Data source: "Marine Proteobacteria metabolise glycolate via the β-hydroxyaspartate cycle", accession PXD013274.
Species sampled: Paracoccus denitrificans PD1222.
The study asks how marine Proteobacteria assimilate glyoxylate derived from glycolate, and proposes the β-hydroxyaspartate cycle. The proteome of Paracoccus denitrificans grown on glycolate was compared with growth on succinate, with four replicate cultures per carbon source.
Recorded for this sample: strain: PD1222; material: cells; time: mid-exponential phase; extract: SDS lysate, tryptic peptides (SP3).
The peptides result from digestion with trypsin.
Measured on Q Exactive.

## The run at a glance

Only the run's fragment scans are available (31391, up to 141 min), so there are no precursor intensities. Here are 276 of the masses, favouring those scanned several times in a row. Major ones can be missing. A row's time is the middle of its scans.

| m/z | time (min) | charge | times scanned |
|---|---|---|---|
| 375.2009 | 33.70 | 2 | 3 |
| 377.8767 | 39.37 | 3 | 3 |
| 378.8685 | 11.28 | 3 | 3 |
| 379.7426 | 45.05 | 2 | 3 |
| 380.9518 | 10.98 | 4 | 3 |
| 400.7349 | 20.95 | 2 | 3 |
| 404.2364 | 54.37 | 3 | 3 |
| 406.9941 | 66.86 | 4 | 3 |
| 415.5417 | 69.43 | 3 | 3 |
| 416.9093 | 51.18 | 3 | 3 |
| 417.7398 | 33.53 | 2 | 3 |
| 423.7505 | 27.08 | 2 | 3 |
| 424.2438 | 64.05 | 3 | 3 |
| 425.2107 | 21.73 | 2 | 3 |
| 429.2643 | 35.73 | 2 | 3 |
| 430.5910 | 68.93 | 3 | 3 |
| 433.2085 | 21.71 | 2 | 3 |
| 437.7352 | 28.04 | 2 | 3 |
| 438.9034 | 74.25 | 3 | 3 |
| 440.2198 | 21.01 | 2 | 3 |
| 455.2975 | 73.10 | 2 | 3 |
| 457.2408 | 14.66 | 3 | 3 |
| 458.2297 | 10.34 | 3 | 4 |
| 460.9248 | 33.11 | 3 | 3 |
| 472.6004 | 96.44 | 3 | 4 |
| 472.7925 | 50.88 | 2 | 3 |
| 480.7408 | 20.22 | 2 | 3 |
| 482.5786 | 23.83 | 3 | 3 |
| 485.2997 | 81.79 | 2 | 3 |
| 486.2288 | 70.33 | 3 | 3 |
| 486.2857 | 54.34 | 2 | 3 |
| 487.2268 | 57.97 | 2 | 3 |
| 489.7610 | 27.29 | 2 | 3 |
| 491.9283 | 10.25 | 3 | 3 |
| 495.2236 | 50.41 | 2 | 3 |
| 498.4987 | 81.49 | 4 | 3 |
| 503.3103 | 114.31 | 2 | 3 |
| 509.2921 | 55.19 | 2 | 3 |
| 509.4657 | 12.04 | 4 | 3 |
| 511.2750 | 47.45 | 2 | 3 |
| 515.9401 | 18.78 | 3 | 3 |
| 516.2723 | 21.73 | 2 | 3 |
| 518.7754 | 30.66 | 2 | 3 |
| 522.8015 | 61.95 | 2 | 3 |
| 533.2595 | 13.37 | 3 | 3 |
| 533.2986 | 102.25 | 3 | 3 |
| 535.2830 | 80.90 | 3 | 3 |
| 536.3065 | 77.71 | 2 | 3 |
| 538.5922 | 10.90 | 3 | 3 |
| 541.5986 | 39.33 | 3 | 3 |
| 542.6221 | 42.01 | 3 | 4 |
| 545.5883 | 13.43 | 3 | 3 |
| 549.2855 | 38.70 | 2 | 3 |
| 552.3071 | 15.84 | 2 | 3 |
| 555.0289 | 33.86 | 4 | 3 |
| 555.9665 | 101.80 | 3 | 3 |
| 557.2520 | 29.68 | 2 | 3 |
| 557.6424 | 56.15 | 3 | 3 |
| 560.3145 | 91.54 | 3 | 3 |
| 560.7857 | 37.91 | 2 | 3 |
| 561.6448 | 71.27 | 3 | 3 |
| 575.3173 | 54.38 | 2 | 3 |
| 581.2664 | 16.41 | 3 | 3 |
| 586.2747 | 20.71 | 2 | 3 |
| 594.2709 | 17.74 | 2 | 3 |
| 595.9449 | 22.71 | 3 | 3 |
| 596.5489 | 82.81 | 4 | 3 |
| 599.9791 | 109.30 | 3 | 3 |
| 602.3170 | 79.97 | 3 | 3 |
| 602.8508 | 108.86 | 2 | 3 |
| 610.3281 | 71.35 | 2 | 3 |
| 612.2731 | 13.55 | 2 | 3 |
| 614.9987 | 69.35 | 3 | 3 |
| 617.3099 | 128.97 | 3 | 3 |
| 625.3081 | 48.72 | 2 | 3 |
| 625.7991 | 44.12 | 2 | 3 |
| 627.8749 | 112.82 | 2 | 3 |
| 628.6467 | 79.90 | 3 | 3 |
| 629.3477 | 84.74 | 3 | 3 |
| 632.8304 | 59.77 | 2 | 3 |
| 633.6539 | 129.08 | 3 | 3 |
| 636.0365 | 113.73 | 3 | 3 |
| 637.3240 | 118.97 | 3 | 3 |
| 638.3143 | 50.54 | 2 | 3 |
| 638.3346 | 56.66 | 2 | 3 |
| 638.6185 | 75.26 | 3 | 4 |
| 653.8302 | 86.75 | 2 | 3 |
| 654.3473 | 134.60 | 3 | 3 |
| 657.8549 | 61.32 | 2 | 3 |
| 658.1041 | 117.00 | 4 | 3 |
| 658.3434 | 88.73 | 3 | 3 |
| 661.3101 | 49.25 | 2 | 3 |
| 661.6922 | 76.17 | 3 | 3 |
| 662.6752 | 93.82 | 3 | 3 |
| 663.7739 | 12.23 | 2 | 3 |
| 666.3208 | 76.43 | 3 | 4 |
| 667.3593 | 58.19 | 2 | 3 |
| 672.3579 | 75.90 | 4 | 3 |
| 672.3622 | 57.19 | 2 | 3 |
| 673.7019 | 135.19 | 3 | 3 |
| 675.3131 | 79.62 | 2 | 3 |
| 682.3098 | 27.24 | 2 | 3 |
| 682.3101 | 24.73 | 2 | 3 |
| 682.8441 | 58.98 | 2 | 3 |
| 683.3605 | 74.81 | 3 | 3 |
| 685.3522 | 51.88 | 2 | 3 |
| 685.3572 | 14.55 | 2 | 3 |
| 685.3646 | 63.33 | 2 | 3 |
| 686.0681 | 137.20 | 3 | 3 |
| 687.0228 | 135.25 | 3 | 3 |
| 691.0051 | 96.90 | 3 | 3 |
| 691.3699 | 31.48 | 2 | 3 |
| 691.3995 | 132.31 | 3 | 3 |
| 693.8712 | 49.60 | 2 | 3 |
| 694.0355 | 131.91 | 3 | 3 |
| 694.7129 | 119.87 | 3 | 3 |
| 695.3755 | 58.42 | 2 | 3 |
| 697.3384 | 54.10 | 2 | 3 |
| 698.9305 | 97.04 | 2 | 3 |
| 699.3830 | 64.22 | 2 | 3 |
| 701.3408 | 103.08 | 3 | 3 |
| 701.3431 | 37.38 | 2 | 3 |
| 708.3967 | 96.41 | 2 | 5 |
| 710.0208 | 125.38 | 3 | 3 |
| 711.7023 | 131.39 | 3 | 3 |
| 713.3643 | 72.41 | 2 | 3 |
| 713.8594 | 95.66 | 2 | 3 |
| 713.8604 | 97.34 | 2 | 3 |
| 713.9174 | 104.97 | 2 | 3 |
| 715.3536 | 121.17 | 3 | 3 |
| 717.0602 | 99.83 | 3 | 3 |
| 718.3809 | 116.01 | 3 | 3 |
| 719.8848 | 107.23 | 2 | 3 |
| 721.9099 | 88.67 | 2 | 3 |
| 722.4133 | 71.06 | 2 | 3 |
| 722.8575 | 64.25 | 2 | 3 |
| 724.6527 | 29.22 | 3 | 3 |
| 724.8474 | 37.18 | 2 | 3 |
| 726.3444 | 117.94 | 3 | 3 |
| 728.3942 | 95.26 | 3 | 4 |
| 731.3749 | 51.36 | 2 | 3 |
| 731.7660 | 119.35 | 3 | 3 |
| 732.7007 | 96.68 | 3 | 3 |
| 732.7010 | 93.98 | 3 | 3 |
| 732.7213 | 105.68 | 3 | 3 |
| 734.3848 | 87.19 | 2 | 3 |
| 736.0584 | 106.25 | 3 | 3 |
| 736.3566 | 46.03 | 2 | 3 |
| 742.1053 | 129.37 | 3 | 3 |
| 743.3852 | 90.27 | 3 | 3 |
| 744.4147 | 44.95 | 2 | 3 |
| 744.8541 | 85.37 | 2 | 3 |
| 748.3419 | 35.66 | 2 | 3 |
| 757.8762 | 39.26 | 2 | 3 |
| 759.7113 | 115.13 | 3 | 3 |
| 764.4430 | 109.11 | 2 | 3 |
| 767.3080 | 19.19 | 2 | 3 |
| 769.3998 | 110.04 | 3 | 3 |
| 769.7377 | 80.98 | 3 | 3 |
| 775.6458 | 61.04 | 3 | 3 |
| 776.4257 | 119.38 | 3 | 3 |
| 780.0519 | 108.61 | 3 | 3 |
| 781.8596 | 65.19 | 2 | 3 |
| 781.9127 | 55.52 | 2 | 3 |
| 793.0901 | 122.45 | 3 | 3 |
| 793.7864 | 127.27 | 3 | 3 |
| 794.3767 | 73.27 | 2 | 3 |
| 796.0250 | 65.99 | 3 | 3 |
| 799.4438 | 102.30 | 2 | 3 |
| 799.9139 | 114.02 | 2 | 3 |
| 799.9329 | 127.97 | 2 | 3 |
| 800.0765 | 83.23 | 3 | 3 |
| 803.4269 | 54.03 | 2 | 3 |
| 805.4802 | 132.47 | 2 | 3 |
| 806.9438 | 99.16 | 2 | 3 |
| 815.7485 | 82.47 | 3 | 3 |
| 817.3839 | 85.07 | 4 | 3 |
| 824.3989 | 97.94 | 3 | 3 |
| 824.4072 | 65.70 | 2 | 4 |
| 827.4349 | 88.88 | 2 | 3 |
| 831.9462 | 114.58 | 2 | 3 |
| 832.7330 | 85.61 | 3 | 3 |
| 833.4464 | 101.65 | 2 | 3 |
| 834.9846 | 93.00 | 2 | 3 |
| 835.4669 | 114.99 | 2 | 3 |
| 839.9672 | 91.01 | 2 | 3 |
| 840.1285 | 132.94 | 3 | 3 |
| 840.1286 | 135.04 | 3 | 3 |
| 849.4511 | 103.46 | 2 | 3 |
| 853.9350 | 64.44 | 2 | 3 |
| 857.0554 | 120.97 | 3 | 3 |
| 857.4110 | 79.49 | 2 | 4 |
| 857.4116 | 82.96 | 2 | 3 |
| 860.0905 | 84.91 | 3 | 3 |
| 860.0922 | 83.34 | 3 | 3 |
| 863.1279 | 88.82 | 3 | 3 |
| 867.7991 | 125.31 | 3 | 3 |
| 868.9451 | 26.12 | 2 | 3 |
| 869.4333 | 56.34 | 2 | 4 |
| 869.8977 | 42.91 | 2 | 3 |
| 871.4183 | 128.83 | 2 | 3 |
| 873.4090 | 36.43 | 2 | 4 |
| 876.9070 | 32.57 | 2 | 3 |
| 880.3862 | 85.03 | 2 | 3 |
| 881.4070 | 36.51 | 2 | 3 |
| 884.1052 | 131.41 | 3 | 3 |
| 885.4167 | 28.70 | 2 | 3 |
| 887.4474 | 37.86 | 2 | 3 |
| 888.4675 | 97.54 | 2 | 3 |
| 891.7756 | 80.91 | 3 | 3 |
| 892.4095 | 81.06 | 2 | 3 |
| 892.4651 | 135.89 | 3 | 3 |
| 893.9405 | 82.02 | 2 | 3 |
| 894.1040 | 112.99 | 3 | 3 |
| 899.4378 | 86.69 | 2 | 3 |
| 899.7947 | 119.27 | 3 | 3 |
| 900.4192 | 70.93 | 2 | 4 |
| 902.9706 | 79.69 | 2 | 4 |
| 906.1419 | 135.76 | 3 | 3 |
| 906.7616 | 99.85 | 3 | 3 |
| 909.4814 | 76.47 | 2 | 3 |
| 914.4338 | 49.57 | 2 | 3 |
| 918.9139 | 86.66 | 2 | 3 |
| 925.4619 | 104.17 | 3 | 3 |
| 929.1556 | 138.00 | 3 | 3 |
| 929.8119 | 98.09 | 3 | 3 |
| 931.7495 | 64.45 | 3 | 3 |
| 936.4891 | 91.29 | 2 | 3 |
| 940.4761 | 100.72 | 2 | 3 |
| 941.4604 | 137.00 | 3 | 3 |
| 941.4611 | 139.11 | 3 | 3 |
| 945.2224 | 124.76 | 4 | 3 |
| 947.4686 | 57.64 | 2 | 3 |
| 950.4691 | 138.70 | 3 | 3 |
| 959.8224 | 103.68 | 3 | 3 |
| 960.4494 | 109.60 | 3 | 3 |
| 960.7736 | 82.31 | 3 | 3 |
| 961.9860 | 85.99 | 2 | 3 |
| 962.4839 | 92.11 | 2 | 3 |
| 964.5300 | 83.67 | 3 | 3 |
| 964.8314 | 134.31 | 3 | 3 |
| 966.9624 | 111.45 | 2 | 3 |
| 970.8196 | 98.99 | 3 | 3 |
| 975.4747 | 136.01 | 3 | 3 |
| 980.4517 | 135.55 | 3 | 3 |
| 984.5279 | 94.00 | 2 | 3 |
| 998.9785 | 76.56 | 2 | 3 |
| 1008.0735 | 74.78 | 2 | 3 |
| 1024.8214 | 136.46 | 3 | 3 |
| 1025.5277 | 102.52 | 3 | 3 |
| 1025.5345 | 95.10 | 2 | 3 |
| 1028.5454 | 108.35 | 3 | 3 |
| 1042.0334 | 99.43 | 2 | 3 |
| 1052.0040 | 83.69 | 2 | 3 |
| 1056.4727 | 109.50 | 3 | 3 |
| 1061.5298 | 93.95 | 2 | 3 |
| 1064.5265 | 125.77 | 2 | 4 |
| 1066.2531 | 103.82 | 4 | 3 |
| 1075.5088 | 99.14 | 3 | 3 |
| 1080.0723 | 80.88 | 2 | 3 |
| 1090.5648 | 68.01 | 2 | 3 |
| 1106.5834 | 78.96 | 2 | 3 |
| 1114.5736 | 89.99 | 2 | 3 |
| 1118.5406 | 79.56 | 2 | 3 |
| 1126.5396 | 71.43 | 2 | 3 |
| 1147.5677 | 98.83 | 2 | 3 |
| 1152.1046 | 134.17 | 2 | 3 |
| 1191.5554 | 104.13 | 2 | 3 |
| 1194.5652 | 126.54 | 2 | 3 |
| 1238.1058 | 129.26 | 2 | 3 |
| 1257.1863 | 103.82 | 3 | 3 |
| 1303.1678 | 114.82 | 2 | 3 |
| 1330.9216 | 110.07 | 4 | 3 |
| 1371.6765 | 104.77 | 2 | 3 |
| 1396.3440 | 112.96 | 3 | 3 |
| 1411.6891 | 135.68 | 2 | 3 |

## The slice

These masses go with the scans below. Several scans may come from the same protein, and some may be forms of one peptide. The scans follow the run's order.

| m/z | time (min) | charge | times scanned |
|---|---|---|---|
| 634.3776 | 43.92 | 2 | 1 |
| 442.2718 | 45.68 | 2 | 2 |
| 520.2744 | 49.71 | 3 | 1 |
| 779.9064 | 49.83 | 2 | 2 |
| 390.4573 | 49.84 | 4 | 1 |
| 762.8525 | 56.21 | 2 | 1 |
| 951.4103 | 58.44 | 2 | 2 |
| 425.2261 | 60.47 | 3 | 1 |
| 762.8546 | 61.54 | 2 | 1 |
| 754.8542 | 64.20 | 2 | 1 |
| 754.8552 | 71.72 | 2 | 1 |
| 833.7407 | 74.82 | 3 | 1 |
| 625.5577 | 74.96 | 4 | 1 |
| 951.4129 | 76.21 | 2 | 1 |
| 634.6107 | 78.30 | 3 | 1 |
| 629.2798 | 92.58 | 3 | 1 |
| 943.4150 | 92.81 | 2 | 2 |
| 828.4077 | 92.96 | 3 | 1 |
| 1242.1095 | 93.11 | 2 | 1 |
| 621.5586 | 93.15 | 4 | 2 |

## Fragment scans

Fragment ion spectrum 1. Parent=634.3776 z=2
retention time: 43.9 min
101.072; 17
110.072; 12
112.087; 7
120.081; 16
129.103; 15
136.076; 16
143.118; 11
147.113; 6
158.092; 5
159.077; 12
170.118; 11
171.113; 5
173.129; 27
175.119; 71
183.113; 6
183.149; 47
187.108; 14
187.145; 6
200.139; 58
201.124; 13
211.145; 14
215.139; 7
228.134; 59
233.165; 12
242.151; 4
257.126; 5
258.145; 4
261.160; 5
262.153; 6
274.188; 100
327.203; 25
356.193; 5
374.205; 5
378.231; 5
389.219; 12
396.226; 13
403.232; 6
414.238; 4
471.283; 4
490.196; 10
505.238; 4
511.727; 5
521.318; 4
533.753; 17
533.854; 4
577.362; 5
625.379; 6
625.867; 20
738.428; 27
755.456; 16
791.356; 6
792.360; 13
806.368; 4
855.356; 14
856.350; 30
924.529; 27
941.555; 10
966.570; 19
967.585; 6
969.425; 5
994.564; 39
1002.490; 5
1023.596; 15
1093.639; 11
Annotation: 112.09 is immonium R-NH3 | 158.09 is y1-NH3 | 175.12 is y1 | 187.11 is internal VS | 200.14 is a2 | 228.13 is b2 | 274.19 is y2 | 327.20 is b3 | 378.23 is y6++ | 396.23 is b4-H2O | 403.23 is y3 | 414.24 is b4 | 471.28 is y8++ | 577.36 is y10++ | 625.38 is p-H2O++ | 625.87 is p-NH3++ | 738.43 is y6-NH3 | 755.46 is y6 | 924.53 is y8-NH3 | 941.56 is y8 | 966.57 is a9 | 994.56 is b9 | 1023.60 is y9-NH3 | 1093.64 is b10
Proposed peptides: {"NLVSVPVREVR": 0.99}

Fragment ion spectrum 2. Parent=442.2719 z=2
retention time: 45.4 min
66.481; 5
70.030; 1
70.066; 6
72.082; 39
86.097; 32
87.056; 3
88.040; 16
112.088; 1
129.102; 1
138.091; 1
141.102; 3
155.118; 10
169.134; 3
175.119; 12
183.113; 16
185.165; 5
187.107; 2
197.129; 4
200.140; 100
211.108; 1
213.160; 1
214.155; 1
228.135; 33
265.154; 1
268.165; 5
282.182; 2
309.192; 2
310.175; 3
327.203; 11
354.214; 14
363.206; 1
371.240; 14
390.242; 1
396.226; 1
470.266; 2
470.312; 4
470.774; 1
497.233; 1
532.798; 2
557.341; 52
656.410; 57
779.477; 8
Compared with scan 1, the neutral mass is about 384.21 Da lighter. Recurring here: that scan's b2, b3 and y1. Shifted by that mass: scan 1's y6 to 371.24 (y3 here), y8 to 557.34 (y5 here).
Annotation: 70.07 is immonium P | 72.08 is immonium V | 86.10 is immonium L/I | 87.06 is a1 | 112.09 is immonium R-NH3 | 169.13 is internal VP-CO | 175.12 is y1 | 185.17 is internal LV-CO | 187.11 is internal VS | 197.13 is internal VP | 200.14 is a2 | 211.11 is b2-NH3 | 213.16 is internal LV | 228.14 is b2 | 309.19 is b3-H2O | 310.18 is b3-NH3 | 327.20 is b3 | 354.21 is y3-NH3 | 371.24 is y3 | 396.23 is b4-H2O | 470.31 is y4 | 557.34 is y5 | 656.41 is y6
Proposed peptides: {"NLVSVPVR": 0.99}

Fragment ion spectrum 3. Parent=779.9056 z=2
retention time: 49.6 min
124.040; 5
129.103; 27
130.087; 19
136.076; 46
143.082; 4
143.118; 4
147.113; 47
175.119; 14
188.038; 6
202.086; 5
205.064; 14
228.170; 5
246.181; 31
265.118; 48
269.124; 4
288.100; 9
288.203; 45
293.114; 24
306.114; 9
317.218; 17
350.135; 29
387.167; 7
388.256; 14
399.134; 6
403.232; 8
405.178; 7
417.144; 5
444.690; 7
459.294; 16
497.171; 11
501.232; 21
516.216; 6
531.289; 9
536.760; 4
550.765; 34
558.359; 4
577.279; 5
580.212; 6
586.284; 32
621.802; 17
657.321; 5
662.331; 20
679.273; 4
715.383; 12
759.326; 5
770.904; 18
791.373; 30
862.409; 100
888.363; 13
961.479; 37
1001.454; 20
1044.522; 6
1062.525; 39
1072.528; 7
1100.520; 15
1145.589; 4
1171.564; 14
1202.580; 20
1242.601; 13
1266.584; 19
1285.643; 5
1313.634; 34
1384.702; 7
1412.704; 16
Annotation: 129.10 is y1-H2O | 130.09 is y1-NH3 | 147.11 is y1 | 228.17 is y2-H2O | 246.18 is y2 | 269.12 is b2-NH3 | 317.22 is y3 | 388.26 is y4 | 444.69 is b8++ | 459.29 is y5 | 501.23 is b9++ | 550.77 is b10++ | 558.36 is y6 | 577.28 is b11-H2O++ | 586.28 is b11++ | 621.80 is b12++ | 657.32 is b13++ | 715.38 is y14++ | 759.33 is b7 | 770.90 is p-H2O++ | 888.36 is b8 | 1001.45 is b9 | 1072.53 is a10 | 1100.52 is b10 | 1171.56 is b11 | 1242.60 is b12 | 1285.64 is a13 | 1313.63 is b13 | 1384.70 is a14 | 1412.70 is b14
Proposed peptides: {"ERESAGEELVAAAVK": 0.99}
Likely interfering peptide: YEGM[+15.9949]TVAEMQDLR, charge 2, m/z 779.85; its peaks: 175.12 is y1 | 288.20 is y2 | 293.11 is b2 | 350.14 is b3 | 403.23 is y3 | 497.17 is b4 | 531.29 is y4 | 662.33 is y5 | 791.37 is y6 | 862.41 is y7 | 961.48 is y8 | 1062.53 is y9 | 1266.58 is y11

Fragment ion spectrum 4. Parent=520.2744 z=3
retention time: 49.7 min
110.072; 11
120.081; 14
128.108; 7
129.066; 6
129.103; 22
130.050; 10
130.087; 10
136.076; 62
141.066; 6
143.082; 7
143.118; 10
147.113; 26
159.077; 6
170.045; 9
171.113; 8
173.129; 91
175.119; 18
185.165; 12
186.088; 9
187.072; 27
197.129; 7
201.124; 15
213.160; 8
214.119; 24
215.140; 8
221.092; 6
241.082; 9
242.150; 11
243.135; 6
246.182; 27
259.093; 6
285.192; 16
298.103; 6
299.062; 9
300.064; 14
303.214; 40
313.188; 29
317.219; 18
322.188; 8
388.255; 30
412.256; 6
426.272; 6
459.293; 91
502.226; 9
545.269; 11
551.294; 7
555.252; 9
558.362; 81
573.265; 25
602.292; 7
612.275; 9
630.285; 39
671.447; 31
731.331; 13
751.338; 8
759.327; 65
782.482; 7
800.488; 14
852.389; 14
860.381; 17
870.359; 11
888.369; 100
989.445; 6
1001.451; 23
Same neutral mass as scan 3, at another charge and at about the same time. Shared peaks include that scan's b8, b9, y1, y2, y3, y4, y5 and y6.
Annotation: 129.07 is internal AG | 129.10 is y1-H2O | 130.09 is y1-NH3 | 141.07 is internal SA-H2O | 143.08 is internal AA | 143.12 is internal VA-CO | 147.11 is y1 | 159.08 is internal SA | 171.11 is internal VA | 185.17 is internal LV-CO | 187.07 is internal GE | 213.16 is internal LV | 214.12 is internal AAA | 215.14 is internal EL-CO | 241.08 is internal EE-H2O | 242.15 is internal VAA | 243.14 is internal EL | 246.18 is y2 | 259.09 is internal EE | 313.19 is internal VAAA | 317.22 is y3 | 388.26 is y4 | 459.29 is y5 | 502.23 is b4 | 545.27 is a5 | 555.25 is b5-H2O | 558.36 is y6 | 573.27 is b5 | 602.29 is a6 | 612.28 is b6-H2O | 630.29 is b6 | 671.45 is y7 | 731.33 is a7 | 759.33 is b7 | 782.48 is y8-H2O | 800.49 is y8 | 860.38 is a8 | 870.36 is b8-H2O | 888.37 is b8 | 1001.45 is b9
Proposed peptides: {"ERESAGEELVAAAVK": 0.98}

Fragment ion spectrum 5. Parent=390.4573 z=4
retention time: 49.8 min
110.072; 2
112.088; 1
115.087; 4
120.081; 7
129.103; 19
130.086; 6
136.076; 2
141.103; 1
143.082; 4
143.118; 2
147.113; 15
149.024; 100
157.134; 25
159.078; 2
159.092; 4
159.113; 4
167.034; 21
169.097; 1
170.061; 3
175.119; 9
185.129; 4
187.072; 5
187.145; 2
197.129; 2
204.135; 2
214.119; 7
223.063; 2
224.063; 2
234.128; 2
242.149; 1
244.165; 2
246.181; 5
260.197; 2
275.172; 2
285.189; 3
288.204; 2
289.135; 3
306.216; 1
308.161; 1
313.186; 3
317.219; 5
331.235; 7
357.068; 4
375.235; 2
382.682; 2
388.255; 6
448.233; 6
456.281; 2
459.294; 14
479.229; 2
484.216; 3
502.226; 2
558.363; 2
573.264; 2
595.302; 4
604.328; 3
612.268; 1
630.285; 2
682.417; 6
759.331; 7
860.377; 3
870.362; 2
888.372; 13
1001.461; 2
Same neutral mass as scan 4, in a different charge state and at about the same time. The peaks in common include scan 4's b8, b9, y1, y2, y3, y4, y5 and y6.
Annotation: 112.09 is immonium R-NH3 | 129.10 is y1-H2O | 130.09 is y1-NH3 | 147.11 is y1 | 159.11 is y3++ | 214.12 is internal AAA | 242.15 is internal VAA | 246.18 is y2 | 313.19 is internal VAAA | 317.22 is y3 | 388.26 is y4 | 459.29 is y5 | 484.22 is b4-H2O | 502.23 is b4 | 558.36 is y6 | 573.26 is b5 | 612.27 is b6-H2O | 630.29 is b6 | 759.33 is b7 | 860.38 is a8 | 870.36 is b8-H2O | 888.37 is b8 | 1001.46 is b9
Proposed peptides: {"ERESAGEELVAAAVK": 0.99}

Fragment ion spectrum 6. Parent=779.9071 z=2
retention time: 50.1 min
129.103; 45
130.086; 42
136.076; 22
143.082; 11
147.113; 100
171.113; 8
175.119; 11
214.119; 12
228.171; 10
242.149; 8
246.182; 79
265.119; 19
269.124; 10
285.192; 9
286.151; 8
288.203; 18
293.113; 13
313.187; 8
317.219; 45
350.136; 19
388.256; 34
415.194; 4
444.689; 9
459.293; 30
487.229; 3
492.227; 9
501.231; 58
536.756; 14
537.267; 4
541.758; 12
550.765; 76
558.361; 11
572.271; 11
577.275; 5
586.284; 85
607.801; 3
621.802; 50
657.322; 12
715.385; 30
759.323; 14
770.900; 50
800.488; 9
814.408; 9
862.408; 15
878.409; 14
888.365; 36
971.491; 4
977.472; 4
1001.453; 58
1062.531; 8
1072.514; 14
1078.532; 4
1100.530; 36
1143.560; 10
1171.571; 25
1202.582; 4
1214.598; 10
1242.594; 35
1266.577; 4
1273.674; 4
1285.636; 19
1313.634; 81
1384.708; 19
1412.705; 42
The same neutral mass as scan 5, at another charge and at about the same time. Shared peaks include that scan's b8, b9, y1, y2, y3, y4, y5 and y6.
Annotation: 129.10 is y1-H2O | 130.09 is y1-NH3 | 143.08 is internal AA | 147.11 is y1 | 171.11 is internal VA | 214.12 is internal AAA | 228.17 is y2-H2O | 242.15 is internal VAA | 246.18 is y2 | 269.12 is b2-NH3 | 286.15 is b2 | 313.19 is internal VAAA | 317.22 is y3 | 388.26 is y4 | 415.19 is b3 | 444.69 is b8++ | 459.29 is y5 | 492.23 is b9-H2O++ | 501.23 is b9++ | 541.76 is b10-H2O++ | 550.77 is b10++ | 558.36 is y6 | 577.28 is b11-H2O++ | 586.28 is b11++ | 621.80 is b12++ | 657.32 is b13++ | 715.39 is y14++ | 759.32 is b7 | 770.90 is p-H2O++ | 800.49 is y8 | 888.37 is b8 | 1001.45 is b9 | 1100.53 is b10 | 1143.56 is a11 | 1171.57 is b11 | 1214.60 is a12 | 1242.59 is b12 | 1273.67 is y13 | 1285.64 is a13 | 1313.63 is b13 | 1384.71 is a14 | 1412.71 is b14
Proposed peptides: {"ERESAGEELVAAAVK": 0.99}

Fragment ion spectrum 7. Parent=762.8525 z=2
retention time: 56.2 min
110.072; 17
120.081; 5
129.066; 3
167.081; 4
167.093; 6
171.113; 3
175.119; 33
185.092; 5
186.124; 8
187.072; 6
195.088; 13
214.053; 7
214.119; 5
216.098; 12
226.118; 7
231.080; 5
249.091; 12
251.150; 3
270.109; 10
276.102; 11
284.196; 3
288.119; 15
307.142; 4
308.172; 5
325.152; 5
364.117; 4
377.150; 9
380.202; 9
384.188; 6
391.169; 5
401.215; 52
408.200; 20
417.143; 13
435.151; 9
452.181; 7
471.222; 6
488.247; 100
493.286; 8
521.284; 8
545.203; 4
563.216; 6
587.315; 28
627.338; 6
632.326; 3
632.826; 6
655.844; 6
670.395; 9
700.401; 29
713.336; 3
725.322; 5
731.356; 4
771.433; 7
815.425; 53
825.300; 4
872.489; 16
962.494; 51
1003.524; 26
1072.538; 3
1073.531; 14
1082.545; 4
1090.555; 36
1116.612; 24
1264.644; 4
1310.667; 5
Annotation: 120.08 is immonium F | 167.08 is internal SP-H2O | 175.12 is y1 | 185.09 is internal SP | 187.07 is b2 | 231.08 is internal TM[+15.9949]-H2O | 249.09 is internal TM[+15.9949] | 270.11 is b3-H2O | 276.10 is internal M[+15.9949]Q | 288.12 is b3 | 364.12 is internal DTM[+15.9949] | 377.15 is internal TM[+15.9949]Q | 384.19 is y3-NH3 | 401.22 is y3 | 417.14 is b4-H2O | 435.15 is b4 | 471.22 is y4-NH3 | 488.25 is y4 | 545.20 is b5-H2O | 563.22 is b5 | 587.32 is y5 | 700.40 is y6 | 815.43 is y7 | 962.49 is y8 | 1072.54 is y9-H2O | 1073.53 is y9-NH3 | 1090.56 is y9
Proposed peptides: {"ADTM[+15.9949]QFDLVSPER": 0.99}

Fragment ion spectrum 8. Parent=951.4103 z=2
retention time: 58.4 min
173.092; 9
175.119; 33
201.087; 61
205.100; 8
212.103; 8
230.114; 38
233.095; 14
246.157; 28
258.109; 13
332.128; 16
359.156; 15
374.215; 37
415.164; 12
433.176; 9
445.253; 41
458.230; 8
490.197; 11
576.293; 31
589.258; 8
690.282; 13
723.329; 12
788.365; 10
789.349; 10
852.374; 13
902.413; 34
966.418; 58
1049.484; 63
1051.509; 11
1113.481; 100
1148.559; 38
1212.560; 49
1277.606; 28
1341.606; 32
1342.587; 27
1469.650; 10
Annotation: 173.09 is a2 | 175.12 is y1 | 201.09 is b2 | 205.10 is internal MT-CO | 212.10 is internal TQ-H2O | 230.11 is internal TQ | 233.10 is internal MT | 246.16 is y2 | 258.11 is internal QE | 332.13 is b3 | 359.16 is internal TQE | 374.22 is y3 | 415.16 is b4-H2O | 433.18 is b4 | 445.25 is y4 | 490.20 is internal EMTQ | 576.29 is y5 | 690.28 is b6 | 723.33 is y6 | 789.35 is b7 | 852.37 is y7 | 902.41 is y8-CH4SO | 966.42 is y8 | 1049.48 is y9-CH4SO | 1113.48 is y9 | 1148.56 is y10-CH4SO | 1212.56 is y10 | 1341.61 is y11 | 1469.65 is y12
Proposed peptides: {"AEMTQEVFNEM[+15.9949]MAQAR": 0.95}

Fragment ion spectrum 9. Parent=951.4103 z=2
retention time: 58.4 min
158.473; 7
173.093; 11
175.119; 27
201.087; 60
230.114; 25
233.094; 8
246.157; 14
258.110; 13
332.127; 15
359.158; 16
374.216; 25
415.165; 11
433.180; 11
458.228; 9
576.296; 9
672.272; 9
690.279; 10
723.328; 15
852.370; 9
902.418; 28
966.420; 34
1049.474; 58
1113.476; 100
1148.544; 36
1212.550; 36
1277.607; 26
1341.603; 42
The same precursor as scan 8 and at about the same time. The peaks in common include that scan's y3, y5, y6, y7, y8, y9, y10 and y11.
Annotation: 173.09 is a2 | 175.12 is y1 | 201.09 is b2 | 230.11 is internal TQ | 246.16 is y2 | 258.11 is internal QE | 332.13 is b3 | 359.16 is internal TQE | 374.22 is y3 | 415.17 is b4-H2O | 433.18 is b4 | 458.23 is internal TQEV | 576.30 is y5 | 672.27 is b6-H2O | 690.28 is b6 | 723.33 is y6 | 852.37 is y7 | 902.42 is y8-CH4SO | 966.42 is y8 | 1113.48 is y9 | 1212.55 is y10 | 1341.60 is y11
Proposed peptides: {"AEMTQEVFNEM[+15.9949]MAQAR": 0.90, "AEMTQEVFNEMM[+15.9949]AQAR": 0.10}

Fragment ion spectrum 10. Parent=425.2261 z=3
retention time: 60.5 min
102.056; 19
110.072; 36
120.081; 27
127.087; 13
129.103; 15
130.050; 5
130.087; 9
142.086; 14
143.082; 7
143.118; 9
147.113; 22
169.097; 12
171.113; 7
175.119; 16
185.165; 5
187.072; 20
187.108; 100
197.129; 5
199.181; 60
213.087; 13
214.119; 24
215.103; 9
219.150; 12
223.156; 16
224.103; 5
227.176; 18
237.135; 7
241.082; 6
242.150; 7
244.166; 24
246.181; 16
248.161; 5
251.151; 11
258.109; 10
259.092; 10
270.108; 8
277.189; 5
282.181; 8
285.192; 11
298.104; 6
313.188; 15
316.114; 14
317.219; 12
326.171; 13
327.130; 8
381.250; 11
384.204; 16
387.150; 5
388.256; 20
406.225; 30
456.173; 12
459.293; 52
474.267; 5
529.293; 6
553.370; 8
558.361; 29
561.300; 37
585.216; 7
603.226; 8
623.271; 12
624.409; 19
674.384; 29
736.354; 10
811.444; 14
Relative to scan 3, this peptide measures about 285.14 Da lighter. Shared peaks include that scan's y1, y2, y3, y4, y5 and y6. Moved by the same mass: that scan's b8 to 603.23 (b6 here).
Annotation: 102.06 is a1 | 129.10 is y1-H2O | 130.09 is y1-NH3 | 147.11 is y1 | 214.12 is internal AAA | 242.15 is internal VAA | 246.18 is y2 | 258.11 is internal AGE | 270.11 is b3-H2O | 298.10 is internal GEE-H2O | 313.19 is internal VAAA | 316.11 is internal GEE | 317.22 is y3 | 327.13 is b4-H2O | 387.15 is internal AGEE | 388.26 is y4 | 456.17 is b5-H2O | 459.29 is y5 | 529.29 is y11++ | 558.36 is y6 | 585.22 is b6-H2O | 603.23 is b6
Proposed peptides: {"ESAGEELVAAAVK": 0.99}
Likely interfering peptide: DVFVHISAVER, charge 3, m/z 424.56; its peaks: 175.12 is y1 | 215.10 is b2 | 474.27 is y4 | 561.30 is y5 | 674.38 is y6 | 811.44 is y7

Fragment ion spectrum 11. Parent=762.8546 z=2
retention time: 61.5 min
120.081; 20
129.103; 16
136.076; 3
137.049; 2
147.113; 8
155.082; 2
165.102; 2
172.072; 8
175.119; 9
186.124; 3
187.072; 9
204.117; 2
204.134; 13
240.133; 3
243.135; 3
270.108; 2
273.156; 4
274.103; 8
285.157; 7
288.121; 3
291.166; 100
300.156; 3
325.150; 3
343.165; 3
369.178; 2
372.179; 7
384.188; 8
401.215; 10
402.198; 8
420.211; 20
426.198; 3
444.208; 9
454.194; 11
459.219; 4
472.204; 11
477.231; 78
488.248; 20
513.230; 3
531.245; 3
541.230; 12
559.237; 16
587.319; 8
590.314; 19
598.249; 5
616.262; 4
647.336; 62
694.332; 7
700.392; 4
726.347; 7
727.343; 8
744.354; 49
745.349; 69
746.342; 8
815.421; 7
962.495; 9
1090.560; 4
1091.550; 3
The same precursor as scan 7, but 5 min later. The peaks in common include scan 7's y1, y3, y4, y5, y6, y7, y8 and y9.
Annotation: 120.08 is immonium F | 175.12 is y1 | 187.07 is b2 | 270.11 is b3-H2O | 288.12 is b3 | 384.19 is y3-NH3 | 401.22 is y3 | 488.25 is y4 | 587.32 is y5 | 700.39 is y6 | 727.34 is y12++ | 815.42 is y7 | 962.50 is y8 | 1090.56 is y9
Proposed peptides: {"ADTM[+15.9949]QFDLVSPER": 0.99}

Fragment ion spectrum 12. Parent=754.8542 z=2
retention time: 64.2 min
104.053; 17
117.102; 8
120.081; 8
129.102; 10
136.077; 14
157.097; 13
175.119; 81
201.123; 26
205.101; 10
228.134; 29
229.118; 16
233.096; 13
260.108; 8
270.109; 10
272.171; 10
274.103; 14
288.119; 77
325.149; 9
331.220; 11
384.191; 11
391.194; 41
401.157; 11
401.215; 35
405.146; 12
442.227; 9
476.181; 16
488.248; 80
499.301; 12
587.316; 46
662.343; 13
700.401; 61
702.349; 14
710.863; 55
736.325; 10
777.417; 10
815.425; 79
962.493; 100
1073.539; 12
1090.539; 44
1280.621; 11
Compared with scan 7, this peptide measures about 16.00 Da lighter. The peaks in common include that scan's b3, y1, y3, y4, y5, y6, y7 and y8.
Annotation: 104.05 is immonium M | 120.08 is immonium F | 175.12 is y1 | 201.12 is internal DL-CO | 205.10 is internal TM-CO | 229.12 is internal DL | 233.10 is internal TM | 260.11 is internal MQ | 270.11 is b3-H2O | 288.12 is b3 | 384.19 is y3-NH3 | 401.22 is y3 | 476.18 is internal DTMQ | 488.25 is y4 | 587.32 is y5 | 700.40 is y6 | 815.43 is y7 | 962.49 is y8 | 1073.54 is y9-NH3
Proposed peptides: {"ADTMQFDLVSPER": 0.99}

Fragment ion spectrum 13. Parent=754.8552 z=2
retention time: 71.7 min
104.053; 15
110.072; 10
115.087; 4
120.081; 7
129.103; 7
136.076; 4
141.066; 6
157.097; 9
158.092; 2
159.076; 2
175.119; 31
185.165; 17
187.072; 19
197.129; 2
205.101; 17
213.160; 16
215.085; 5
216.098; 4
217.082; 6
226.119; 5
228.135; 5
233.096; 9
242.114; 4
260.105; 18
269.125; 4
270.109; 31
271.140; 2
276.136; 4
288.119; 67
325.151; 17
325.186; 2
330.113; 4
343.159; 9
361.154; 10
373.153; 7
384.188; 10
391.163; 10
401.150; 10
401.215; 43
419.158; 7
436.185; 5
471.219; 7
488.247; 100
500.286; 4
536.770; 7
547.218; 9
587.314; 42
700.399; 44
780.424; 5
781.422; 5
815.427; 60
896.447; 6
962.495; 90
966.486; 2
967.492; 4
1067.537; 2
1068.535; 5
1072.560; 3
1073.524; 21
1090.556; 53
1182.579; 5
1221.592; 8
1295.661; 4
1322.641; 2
The same precursor as scan 12, but 8 min later. The peaks in common include that scan's b3, y1, y3, y4, y5, y6, y7 and y8.
Annotation: 104.05 is immonium M | 120.08 is immonium F | 158.09 is y1-NH3 | 159.08 is a2 | 175.12 is y1 | 185.17 is internal LV-CO | 187.07 is b2 | 205.10 is internal TM-CO | 213.16 is internal LV | 215.09 is internal TM-H2O | 217.08 is internal DT | 233.10 is internal TM | 260.11 is internal MQ | 270.11 is b3-H2O | 276.14 is internal QF | 288.12 is b3 | 361.15 is internal TMQ | 384.19 is y3-NH3 | 391.16 is a4 | 401.15 is b4-H2O | 401.22 is y3 | 419.16 is b4 | 471.22 is y4-NH3 | 488.25 is y4 | 536.77 is y9-H2O++ | 547.22 is b5 | 587.31 is y5 | 700.40 is y6 | 815.43 is y7 | 962.50 is y8 | 1073.52 is y9-NH3 | 1090.56 is y9 | 1221.59 is y10 | 1322.64 is y11
Proposed peptides: {"ADTMQFDLVSPER": 0.99}

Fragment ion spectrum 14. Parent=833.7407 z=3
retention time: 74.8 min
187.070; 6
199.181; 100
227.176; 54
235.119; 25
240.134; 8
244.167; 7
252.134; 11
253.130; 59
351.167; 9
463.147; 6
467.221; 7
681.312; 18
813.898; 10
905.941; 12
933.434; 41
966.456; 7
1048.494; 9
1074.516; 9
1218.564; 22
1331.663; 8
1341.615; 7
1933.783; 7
Annotation: 187.07 is internal AD | 199.18 is a2 | 227.18 is b2 | 235.12 is y2-H2O | 253.13 is y2 | 463.15 is internal ADM[+15.9949]E | 467.22 is y8++ | 681.31 is internal PNHANF | 813.90 is y15++ | 933.43 is y8 | 1218.56 is y11 | 1331.66 is y12
Proposed peptides: {"LLADM[+15.9949]EALGTHIGLDPNHANFPH": 0.90}

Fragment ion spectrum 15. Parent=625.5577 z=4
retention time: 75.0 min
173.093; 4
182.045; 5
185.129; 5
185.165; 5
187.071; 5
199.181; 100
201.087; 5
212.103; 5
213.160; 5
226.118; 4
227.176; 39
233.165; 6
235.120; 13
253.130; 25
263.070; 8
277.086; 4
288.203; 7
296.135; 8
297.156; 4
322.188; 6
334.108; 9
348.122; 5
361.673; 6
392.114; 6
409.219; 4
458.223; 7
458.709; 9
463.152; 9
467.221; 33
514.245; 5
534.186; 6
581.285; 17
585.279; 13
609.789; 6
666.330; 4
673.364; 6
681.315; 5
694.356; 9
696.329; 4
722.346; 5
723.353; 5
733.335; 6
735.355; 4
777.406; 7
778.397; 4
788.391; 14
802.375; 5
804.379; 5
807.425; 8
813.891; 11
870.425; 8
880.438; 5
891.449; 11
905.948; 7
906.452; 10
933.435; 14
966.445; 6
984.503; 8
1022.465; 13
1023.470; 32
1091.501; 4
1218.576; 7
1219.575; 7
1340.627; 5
Same neutral mass as scan 14, at another charge and at about the same time. The peaks in common include that scan's b2, y2, y8, y8++, y11 and y15++.
Annotation: 173.09 is internal EA-CO | 185.13 is internal LA | 187.07 is internal AD | 199.18 is a2 | 201.09 is internal EA | 212.10 is internal PN | 227.18 is b2 | 235.12 is y2-H2O | 253.13 is y2 | 263.07 is internal DM[+15.9949] | 277.09 is internal M[+15.9949]E | 296.14 is internal GTH | 334.11 is internal ADM[+15.9949] | 348.12 is internal M[+15.9949]EA | 361.67 is y6++ | 392.11 is internal DM[+15.9949]E | 409.22 is internal LGTH | 458.71 is y8-NH3++ | 463.15 is internal ADM[+15.9949]E | 467.22 is y8++ | 514.25 is y4 | 581.29 is y10++ | 585.28 is y5 | 609.79 is y11++ | 666.33 is y12++ | 681.32 is internal PNHANF | 696.33 is y19+++ | 722.35 is y6 | 813.89 is y15++ | 870.43 is y16++ | 880.44 is b17-H2O++ | 905.95 is y17++ | 906.45 is y17++ 13C | 933.44 is y8 | 984.50 is b19-H2O++ | 1218.58 is y11 | 1219.58 is y11 13C
Proposed peptides: {"LLADM[+15.9949]EALGTHIGLDPNHANFPH": 0.99}

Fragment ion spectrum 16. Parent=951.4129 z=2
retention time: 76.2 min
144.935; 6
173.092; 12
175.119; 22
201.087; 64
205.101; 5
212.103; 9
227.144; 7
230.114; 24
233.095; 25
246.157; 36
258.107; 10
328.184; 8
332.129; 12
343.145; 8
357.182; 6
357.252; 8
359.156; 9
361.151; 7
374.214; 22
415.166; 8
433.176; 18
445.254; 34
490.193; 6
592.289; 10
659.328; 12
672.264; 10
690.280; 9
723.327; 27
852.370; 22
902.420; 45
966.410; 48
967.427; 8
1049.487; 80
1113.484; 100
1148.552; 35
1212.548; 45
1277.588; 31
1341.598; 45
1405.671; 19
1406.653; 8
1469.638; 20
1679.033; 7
The same precursor as scan 8, but 18 min later. A modification may sit on another residue here, which would move the fragments between the two sites. Shared peaks include scan 8's y4, y6, y7, y8, y9, y10, y11 and y12.
Annotation: 173.09 is a2 | 175.12 is y1 | 201.09 is b2 | 205.10 is internal MT-CO | 212.10 is internal TQ-H2O | 230.11 is internal TQ | 233.10 is internal MT | 246.16 is y2 | 258.11 is internal QE | 332.13 is b3 | 359.16 is internal TQE | 374.21 is y3 | 415.17 is b4-H2O | 433.18 is b4 | 445.25 is y4 | 592.29 is y5 | 659.33 is y6-CH4SO | 672.26 is b6-H2O | 690.28 is b6 | 723.33 is y6 | 852.37 is y7 | 902.42 is y8-CH4SO | 966.41 is y8 | 1049.49 is y9-CH4SO | 1113.48 is y9 | 1148.55 is y10-CH4SO | 1212.55 is y10 | 1341.60 is y11 | 1469.64 is y12
Proposed peptides: {"AEMTQEVFNEMM[+15.9949]AQAR": 0.90, "AEMTQEVFNEM[+15.9949]MAQAR": 0.10}

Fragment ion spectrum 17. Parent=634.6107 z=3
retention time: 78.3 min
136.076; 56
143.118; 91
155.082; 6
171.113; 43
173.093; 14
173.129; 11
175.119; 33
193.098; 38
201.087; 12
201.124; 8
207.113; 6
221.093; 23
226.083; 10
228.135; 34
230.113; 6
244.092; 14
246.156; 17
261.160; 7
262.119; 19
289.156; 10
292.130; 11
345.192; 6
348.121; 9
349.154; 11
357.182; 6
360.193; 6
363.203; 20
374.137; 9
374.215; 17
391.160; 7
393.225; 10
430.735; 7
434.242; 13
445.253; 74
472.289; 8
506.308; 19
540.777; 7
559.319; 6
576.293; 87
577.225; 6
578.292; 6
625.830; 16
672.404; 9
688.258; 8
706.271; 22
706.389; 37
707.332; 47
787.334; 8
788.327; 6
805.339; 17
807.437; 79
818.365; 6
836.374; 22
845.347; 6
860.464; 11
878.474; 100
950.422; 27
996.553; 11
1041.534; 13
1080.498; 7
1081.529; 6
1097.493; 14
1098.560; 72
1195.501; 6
Same neutral mass as scan 16, in a different charge state, but 2 min later. A modification may sit on another residue here, which would move the fragments between the two sites. Recurring here: scan 16's b2, y1, y2, y3 and y4.
Annotation: 173.09 is a2 | 175.12 is y1 | 201.09 is b2 | 246.16 is y2 | 348.12 is b3 | 357.18 is y3-NH3 | 374.22 is y3 | 391.16 is internal FNE | 445.25 is y4 | 576.29 is y5 | 577.23 is b5 | 688.26 is b6-H2O | 706.27 is b6 | 707.33 is y6 | 787.33 is b7-H2O | 805.34 is b7 | 818.37 is y7-H2O | 836.37 is y7 | 950.42 is y8 | 1097.49 is y9 | 1195.50 is b10
Proposed peptides: {"AEM[+15.9949]TQEVFNEMMAQAR": 0.99}

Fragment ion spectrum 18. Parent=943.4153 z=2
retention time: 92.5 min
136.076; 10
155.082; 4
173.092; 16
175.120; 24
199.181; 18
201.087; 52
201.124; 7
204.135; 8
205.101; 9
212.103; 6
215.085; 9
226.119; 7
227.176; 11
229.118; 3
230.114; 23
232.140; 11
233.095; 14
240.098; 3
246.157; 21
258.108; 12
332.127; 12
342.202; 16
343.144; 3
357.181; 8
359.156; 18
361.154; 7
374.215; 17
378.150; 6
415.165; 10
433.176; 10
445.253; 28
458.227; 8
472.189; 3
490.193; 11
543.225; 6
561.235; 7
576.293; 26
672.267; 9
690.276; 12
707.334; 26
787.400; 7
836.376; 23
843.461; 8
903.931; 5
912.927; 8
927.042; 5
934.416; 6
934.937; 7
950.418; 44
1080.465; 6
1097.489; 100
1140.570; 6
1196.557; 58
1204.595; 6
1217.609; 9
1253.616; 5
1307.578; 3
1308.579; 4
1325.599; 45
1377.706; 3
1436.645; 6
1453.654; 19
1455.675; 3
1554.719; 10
Compared with scan 8, this peptide measures about 15.99 Da lighter. Recurring here: scan 8's b3, b4, b6, y1, y2, y3, y4 and y5. Moved by the same mass: that scan's y6 to 707.33, y7 to 836.38, y8 to 950.42, y9 to 1097.49, y10 to 1196.56.
Annotation: 173.09 is a2 | 175.12 is y1 | 201.09 is b2 | 201.12 is internal EV-CO | 205.10 is internal MT-CO | 212.10 is internal TQ-H2O | 215.09 is internal MT-H2O | 229.12 is internal EV | 230.11 is internal TQ | 233.10 is internal MT | 240.10 is internal QE-H2O | 246.16 is y2 | 258.11 is internal QE | 332.13 is b3 | 343.14 is internal MTQ-H2O | 359.16 is internal TQE | 361.15 is internal MTQ | 374.22 is y3 | 415.17 is b4-H2O | 433.18 is b4 | 445.25 is y4 | 458.23 is internal TQEV | 543.23 is b5-H2O | 561.24 is b5 | 576.29 is y5 | 672.27 is b6-H2O | 690.28 is b6 | 707.33 is y6 | 836.38 is y7 | 934.42 is p-H2O++ | 950.42 is y8 | 1080.47 is y9-NH3 | 1097.49 is y9 | 1196.56 is y10 | 1307.58 is y11-H2O | 1308.58 is y11-NH3 | 1325.60 is y11 | 1453.65 is y12 | 1554.72 is y13
Proposed peptides: {"AEMTQEVFNEMMAQAR": 0.99}

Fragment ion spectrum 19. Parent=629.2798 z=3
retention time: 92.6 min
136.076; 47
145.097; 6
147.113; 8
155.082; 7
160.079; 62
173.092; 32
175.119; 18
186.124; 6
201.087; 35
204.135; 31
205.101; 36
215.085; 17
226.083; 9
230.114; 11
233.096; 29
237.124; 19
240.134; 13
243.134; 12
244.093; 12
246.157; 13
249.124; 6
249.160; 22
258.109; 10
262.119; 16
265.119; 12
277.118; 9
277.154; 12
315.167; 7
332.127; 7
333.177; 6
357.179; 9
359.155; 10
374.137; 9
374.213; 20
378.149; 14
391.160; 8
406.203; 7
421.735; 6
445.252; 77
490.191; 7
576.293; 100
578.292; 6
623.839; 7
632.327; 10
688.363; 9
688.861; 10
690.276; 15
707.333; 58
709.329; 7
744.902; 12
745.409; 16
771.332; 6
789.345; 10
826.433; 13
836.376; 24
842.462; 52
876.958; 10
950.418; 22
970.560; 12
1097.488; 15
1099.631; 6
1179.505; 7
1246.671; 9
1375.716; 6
Same neutral mass as scan 18, in a different charge state and at about the same time. Shared peaks include that scan's y2, y3, y4, y5, y6, y7, y8 and y9.
Annotation: 173.09 is a2 | 175.12 is y1 | 201.09 is b2 | 226.08 is internal NE-H2O | 230.11 is internal TQ | 244.09 is internal NE | 246.16 is y2 | 258.11 is internal QE | 262.12 is internal FN | 332.13 is b3 | 357.18 is internal QEV | 359.16 is internal TQE | 374.21 is y3 | 391.16 is internal FNE | 445.25 is y4 | 576.29 is y5 | 690.28 is b6 | 707.33 is y6 | 771.33 is b7-H2O | 789.35 is b7 | 836.38 is y7 | 950.42 is y8 | 1097.49 is y9 | 1179.51 is b10
Proposed peptides: {"AEMTQEVFNEMMAQAR": 0.99}
Likely interfering peptide: MTYLEFEKPLADLEGK, charge 3, m/z 628.65; its peaks: 147.11 is y1 | 204.14 is y2 | 233.10 is b2 | 333.18 is y3 | 632.33 is y6 | 745.41 is y7 | 842.46 is y8 | 970.56 is y9 | 1246.67 is y11 | 1375.72 is y12

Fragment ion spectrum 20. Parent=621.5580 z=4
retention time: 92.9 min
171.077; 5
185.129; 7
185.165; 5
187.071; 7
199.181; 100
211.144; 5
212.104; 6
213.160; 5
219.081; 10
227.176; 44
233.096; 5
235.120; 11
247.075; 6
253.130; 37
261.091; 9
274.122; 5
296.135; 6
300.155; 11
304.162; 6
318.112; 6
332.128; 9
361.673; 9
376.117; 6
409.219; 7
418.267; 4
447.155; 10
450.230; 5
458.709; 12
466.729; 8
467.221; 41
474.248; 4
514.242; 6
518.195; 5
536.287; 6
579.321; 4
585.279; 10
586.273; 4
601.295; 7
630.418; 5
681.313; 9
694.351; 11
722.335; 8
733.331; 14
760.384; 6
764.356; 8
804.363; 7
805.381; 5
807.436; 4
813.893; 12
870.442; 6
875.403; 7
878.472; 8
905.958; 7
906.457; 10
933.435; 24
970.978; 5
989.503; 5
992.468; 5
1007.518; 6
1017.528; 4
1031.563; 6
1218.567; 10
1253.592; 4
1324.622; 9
Against scan 14, the neutral mass is about 16.00 Da lighter. The peaks in common include scan 14's b2, y2, y8, y8++, y11 and y15++.
Annotation: 185.13 is internal LA | 187.07 is internal AD | 199.18 is a2 | 212.10 is internal PN | 219.08 is internal DM-CO | 227.18 is b2 | 233.10 is internal ME-CO | 235.12 is y2-H2O | 247.08 is internal DM | 253.13 is y2 | 261.09 is internal ME | 296.14 is internal GTH | 300.16 is internal LAD | 318.11 is internal ADM | 332.13 is internal MEA | 361.67 is y6++ | 376.12 is internal DME | 409.22 is internal LGTH | 447.16 is internal ADME | 458.71 is y8-NH3++ | 467.22 is y8++ | 514.24 is y4 | 585.28 is y5 | 681.31 is internal PNHANF | 722.34 is y6 | 805.38 is y15-NH3++ | 813.89 is y15++ | 870.44 is y16++ | 905.96 is y17++ | 906.46 is y17++ 13C | 933.44 is y8 | 1218.57 is y11
Proposed peptides: {"LLADMEALGTHIGLDPNHANFPH": 0.90}

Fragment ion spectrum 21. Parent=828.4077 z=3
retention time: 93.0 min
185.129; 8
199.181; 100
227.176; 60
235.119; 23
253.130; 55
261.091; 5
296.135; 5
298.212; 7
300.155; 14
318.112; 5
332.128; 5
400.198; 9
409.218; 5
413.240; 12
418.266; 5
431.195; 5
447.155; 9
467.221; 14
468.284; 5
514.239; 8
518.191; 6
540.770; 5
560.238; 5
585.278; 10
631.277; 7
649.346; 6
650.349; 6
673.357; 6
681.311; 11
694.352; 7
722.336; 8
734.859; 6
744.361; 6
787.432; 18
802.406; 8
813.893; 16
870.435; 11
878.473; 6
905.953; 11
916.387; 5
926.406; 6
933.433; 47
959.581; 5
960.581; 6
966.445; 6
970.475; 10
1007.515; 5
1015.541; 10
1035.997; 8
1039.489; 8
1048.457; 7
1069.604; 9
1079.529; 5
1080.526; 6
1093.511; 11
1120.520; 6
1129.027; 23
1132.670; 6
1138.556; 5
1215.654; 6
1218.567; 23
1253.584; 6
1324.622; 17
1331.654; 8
The same neutral mass as scan 20, at another charge and at about the same time. Shared peaks include that scan's y5, y6, y8, y8++, y11, y15++, y16++ and y17++.
Annotation: 199.18 is a2 | 227.18 is b2 | 235.12 is y2-H2O | 253.13 is y2 | 261.09 is internal ME | 296.14 is internal GTH | 298.21 is b3 | 300.16 is internal LAD | 318.11 is internal ADM | 332.13 is internal MEA | 400.20 is y3 | 409.22 is internal LGTH | 413.24 is b4 | 431.20 is internal LADM | 447.16 is internal ADME | 467.22 is y8++ | 514.24 is y4 | 585.28 is y5 | 681.31 is internal PNHANF | 722.34 is y6 | 734.86 is y13++ | 744.36 is b7 | 813.89 is y15++ | 870.44 is y16++ | 905.95 is y17++ | 933.43 is y8 | 970.48 is y18++ | 1036.00 is y19++ | 1048.46 is y9 | 1093.51 is y20++ | 1120.52 is y21-NH3++ | 1129.03 is y21++ | 1218.57 is y11 | 1331.65 is y12
Proposed peptides: {"LLADMEALGTHIGLDPNHANFPH": 0.99}
Likely interfering peptide: AIHQQAPDFAAQATASEILVTGIK, charge 3, m/z 827.44; its peaks: 185.13 is b2 | 418.27 is y4 | 649.35 is b6 | 959.58 is y9 | 1079.53 is b10

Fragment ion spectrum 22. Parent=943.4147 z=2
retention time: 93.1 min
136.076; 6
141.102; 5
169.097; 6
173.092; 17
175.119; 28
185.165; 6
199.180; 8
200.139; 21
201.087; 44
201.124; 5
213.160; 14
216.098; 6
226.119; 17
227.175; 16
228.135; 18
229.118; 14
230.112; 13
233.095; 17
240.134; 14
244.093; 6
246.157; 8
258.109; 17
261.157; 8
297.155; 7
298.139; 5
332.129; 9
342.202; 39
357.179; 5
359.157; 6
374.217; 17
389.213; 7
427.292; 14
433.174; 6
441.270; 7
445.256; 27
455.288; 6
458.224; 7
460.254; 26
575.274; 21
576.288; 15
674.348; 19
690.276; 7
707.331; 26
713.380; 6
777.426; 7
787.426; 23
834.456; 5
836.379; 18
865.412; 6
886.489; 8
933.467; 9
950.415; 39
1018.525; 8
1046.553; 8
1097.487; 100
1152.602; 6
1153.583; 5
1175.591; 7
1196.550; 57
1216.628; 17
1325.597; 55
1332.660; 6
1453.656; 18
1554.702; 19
Same precursor as scan 18. Shared peaks include scan 18's y6, y7, y8, y9, y10, y11, y12 and y13.
Annotation: 173.09 is a2 | 175.12 is y1 | 201.09 is b2 | 201.12 is internal EV-CO | 216.10 is internal NE-CO | 229.12 is internal EV | 230.11 is internal TQ | 233.10 is internal MT | 244.09 is internal NE | 246.16 is y2 | 258.11 is internal QE | 332.13 is b3 | 357.18 is internal QEV | 359.16 is internal TQE | 374.22 is y3 | 433.17 is b4 | 445.26 is y4 | 458.22 is internal TQEV | 576.29 is y5 | 690.28 is b6 | 707.33 is y6 | 836.38 is y7 | 950.42 is y8 | 1097.49 is y9 | 1196.55 is y10 | 1325.60 is y11 | 1453.66 is y12 | 1554.70 is y13
Proposed peptides: {"AEMTQEVFNEMMAQAR": 0.99}

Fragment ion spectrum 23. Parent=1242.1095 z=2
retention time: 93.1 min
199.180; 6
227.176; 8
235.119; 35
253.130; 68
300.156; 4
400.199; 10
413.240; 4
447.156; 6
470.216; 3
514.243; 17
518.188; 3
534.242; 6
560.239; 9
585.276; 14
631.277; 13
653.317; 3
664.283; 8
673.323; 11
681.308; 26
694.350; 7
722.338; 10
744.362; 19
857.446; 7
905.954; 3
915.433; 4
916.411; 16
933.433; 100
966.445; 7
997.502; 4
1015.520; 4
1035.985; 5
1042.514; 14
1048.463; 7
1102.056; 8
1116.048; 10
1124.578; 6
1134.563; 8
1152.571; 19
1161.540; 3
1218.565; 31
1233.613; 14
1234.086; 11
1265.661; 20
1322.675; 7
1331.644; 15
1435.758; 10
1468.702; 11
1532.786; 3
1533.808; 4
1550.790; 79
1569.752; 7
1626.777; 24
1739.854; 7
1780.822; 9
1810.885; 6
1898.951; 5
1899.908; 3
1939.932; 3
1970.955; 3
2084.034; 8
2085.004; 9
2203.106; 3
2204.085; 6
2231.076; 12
Same neutral mass as scan 20, at another charge and at about the same time. Shared peaks include that scan's b2, y2, y4, y5, y6, y8, y11 and y17++.
Annotation: 199.18 is a2 | 227.18 is b2 | 235.12 is y2-H2O | 253.13 is y2 | 300.16 is internal LAD | 400.20 is y3 | 413.24 is b4 | 447.16 is internal ADME | 470.22 is internal HANF | 514.24 is y4 | 534.24 is internal PNHAN | 585.28 is y5 | 673.32 is b6 | 681.31 is internal PNHANF | 722.34 is y6 | 744.36 is b7 | 857.45 is b8 | 905.95 is y17++ | 916.41 is y8-NH3 | 933.43 is y8 | 997.50 is b10-H2O | 1015.52 is b10 | 1035.99 is y19++ | 1042.51 is b20++ | 1048.46 is y9 | 1116.05 is b21++ | 1124.58 is a11 | 1134.56 is b11-H2O | 1152.57 is b11 | 1161.54 is y10 | 1218.57 is y11 | 1233.61 is p-NH3++ | 1265.66 is b12 | 1322.68 is b13 | 1331.64 is y12 | 1435.76 is b14 | 1468.70 is y13 | 1532.79 is b15-H2O | 1550.79 is b15 | 1569.75 is y14 | 1626.78 is y15 | 1739.85 is y16 | 1810.89 is y17 | 1898.95 is b18 | 1939.93 is y18 | 2084.03 is b20 | 2203.11 is a21 | 2231.08 is b21
Proposed peptides: {"LLADMEALGTHIGLDPNHANFPH": 0.99}

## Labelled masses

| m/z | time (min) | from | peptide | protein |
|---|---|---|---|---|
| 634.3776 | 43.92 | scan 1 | NLVSVPVREVR | atpC |
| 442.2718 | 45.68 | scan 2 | NLVSVPVR | atpC |
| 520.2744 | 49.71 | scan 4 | ERESAGEELVAAAVK | atpC |
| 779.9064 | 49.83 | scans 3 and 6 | ERESAGEELVAAAVK | atpC |
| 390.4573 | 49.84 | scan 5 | ERESAGEELVAAAVK | atpC |
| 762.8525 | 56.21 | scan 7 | ADTM[+15.9949]QFDLVSPER | atpC |
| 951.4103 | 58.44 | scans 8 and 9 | AEMTQEVFNEM[+15.9949]MAQAR | atpC |
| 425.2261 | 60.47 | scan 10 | ESAGEELVAAAVK | atpC |
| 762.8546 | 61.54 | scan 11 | ADTM[+15.9949]QFDLVSPER | atpC |
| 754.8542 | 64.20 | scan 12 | ADTMQFDLVSPER | atpC |
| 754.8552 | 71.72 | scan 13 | ADTMQFDLVSPER | atpC |
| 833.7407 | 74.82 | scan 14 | LLADM[+15.9949]EALGTHIGLDPNHANFPH | atpC |
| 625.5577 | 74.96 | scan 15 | LLADM[+15.9949]EALGTHIGLDPNHANFPH | atpC |
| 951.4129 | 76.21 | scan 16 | AEMTQEVFNEMM[+15.9949]AQAR (site uncertain) | atpC |
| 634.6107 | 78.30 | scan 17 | AEM[+15.9949]TQEVFNEMMAQAR | atpC |
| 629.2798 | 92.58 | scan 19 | AEMTQEVFNEMMAQAR | atpC |
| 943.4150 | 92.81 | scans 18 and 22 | AEMTQEVFNEMMAQAR | atpC |
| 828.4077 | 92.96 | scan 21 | LLADMEALGTHIGLDPNHANFPH | atpC |
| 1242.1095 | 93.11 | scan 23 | LLADMEALGTHIGLDPNHANFPH | atpC |
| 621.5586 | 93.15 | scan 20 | LLADMEALGTHIGLDPNHANFPH | atpC |

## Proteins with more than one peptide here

- Scans 1, 2, 3, 4, 5, 6, 7, 8, 9, 10, 11, 12, 13, 14, 15, 16, 17, 18, 19, 20, 21, 22 and 23: 7 peptides of ATP synthase epsilon chain (atpC, A1B8P1). These scans cover residues 2-25, 88-103 and 111-148 of its 148 residues.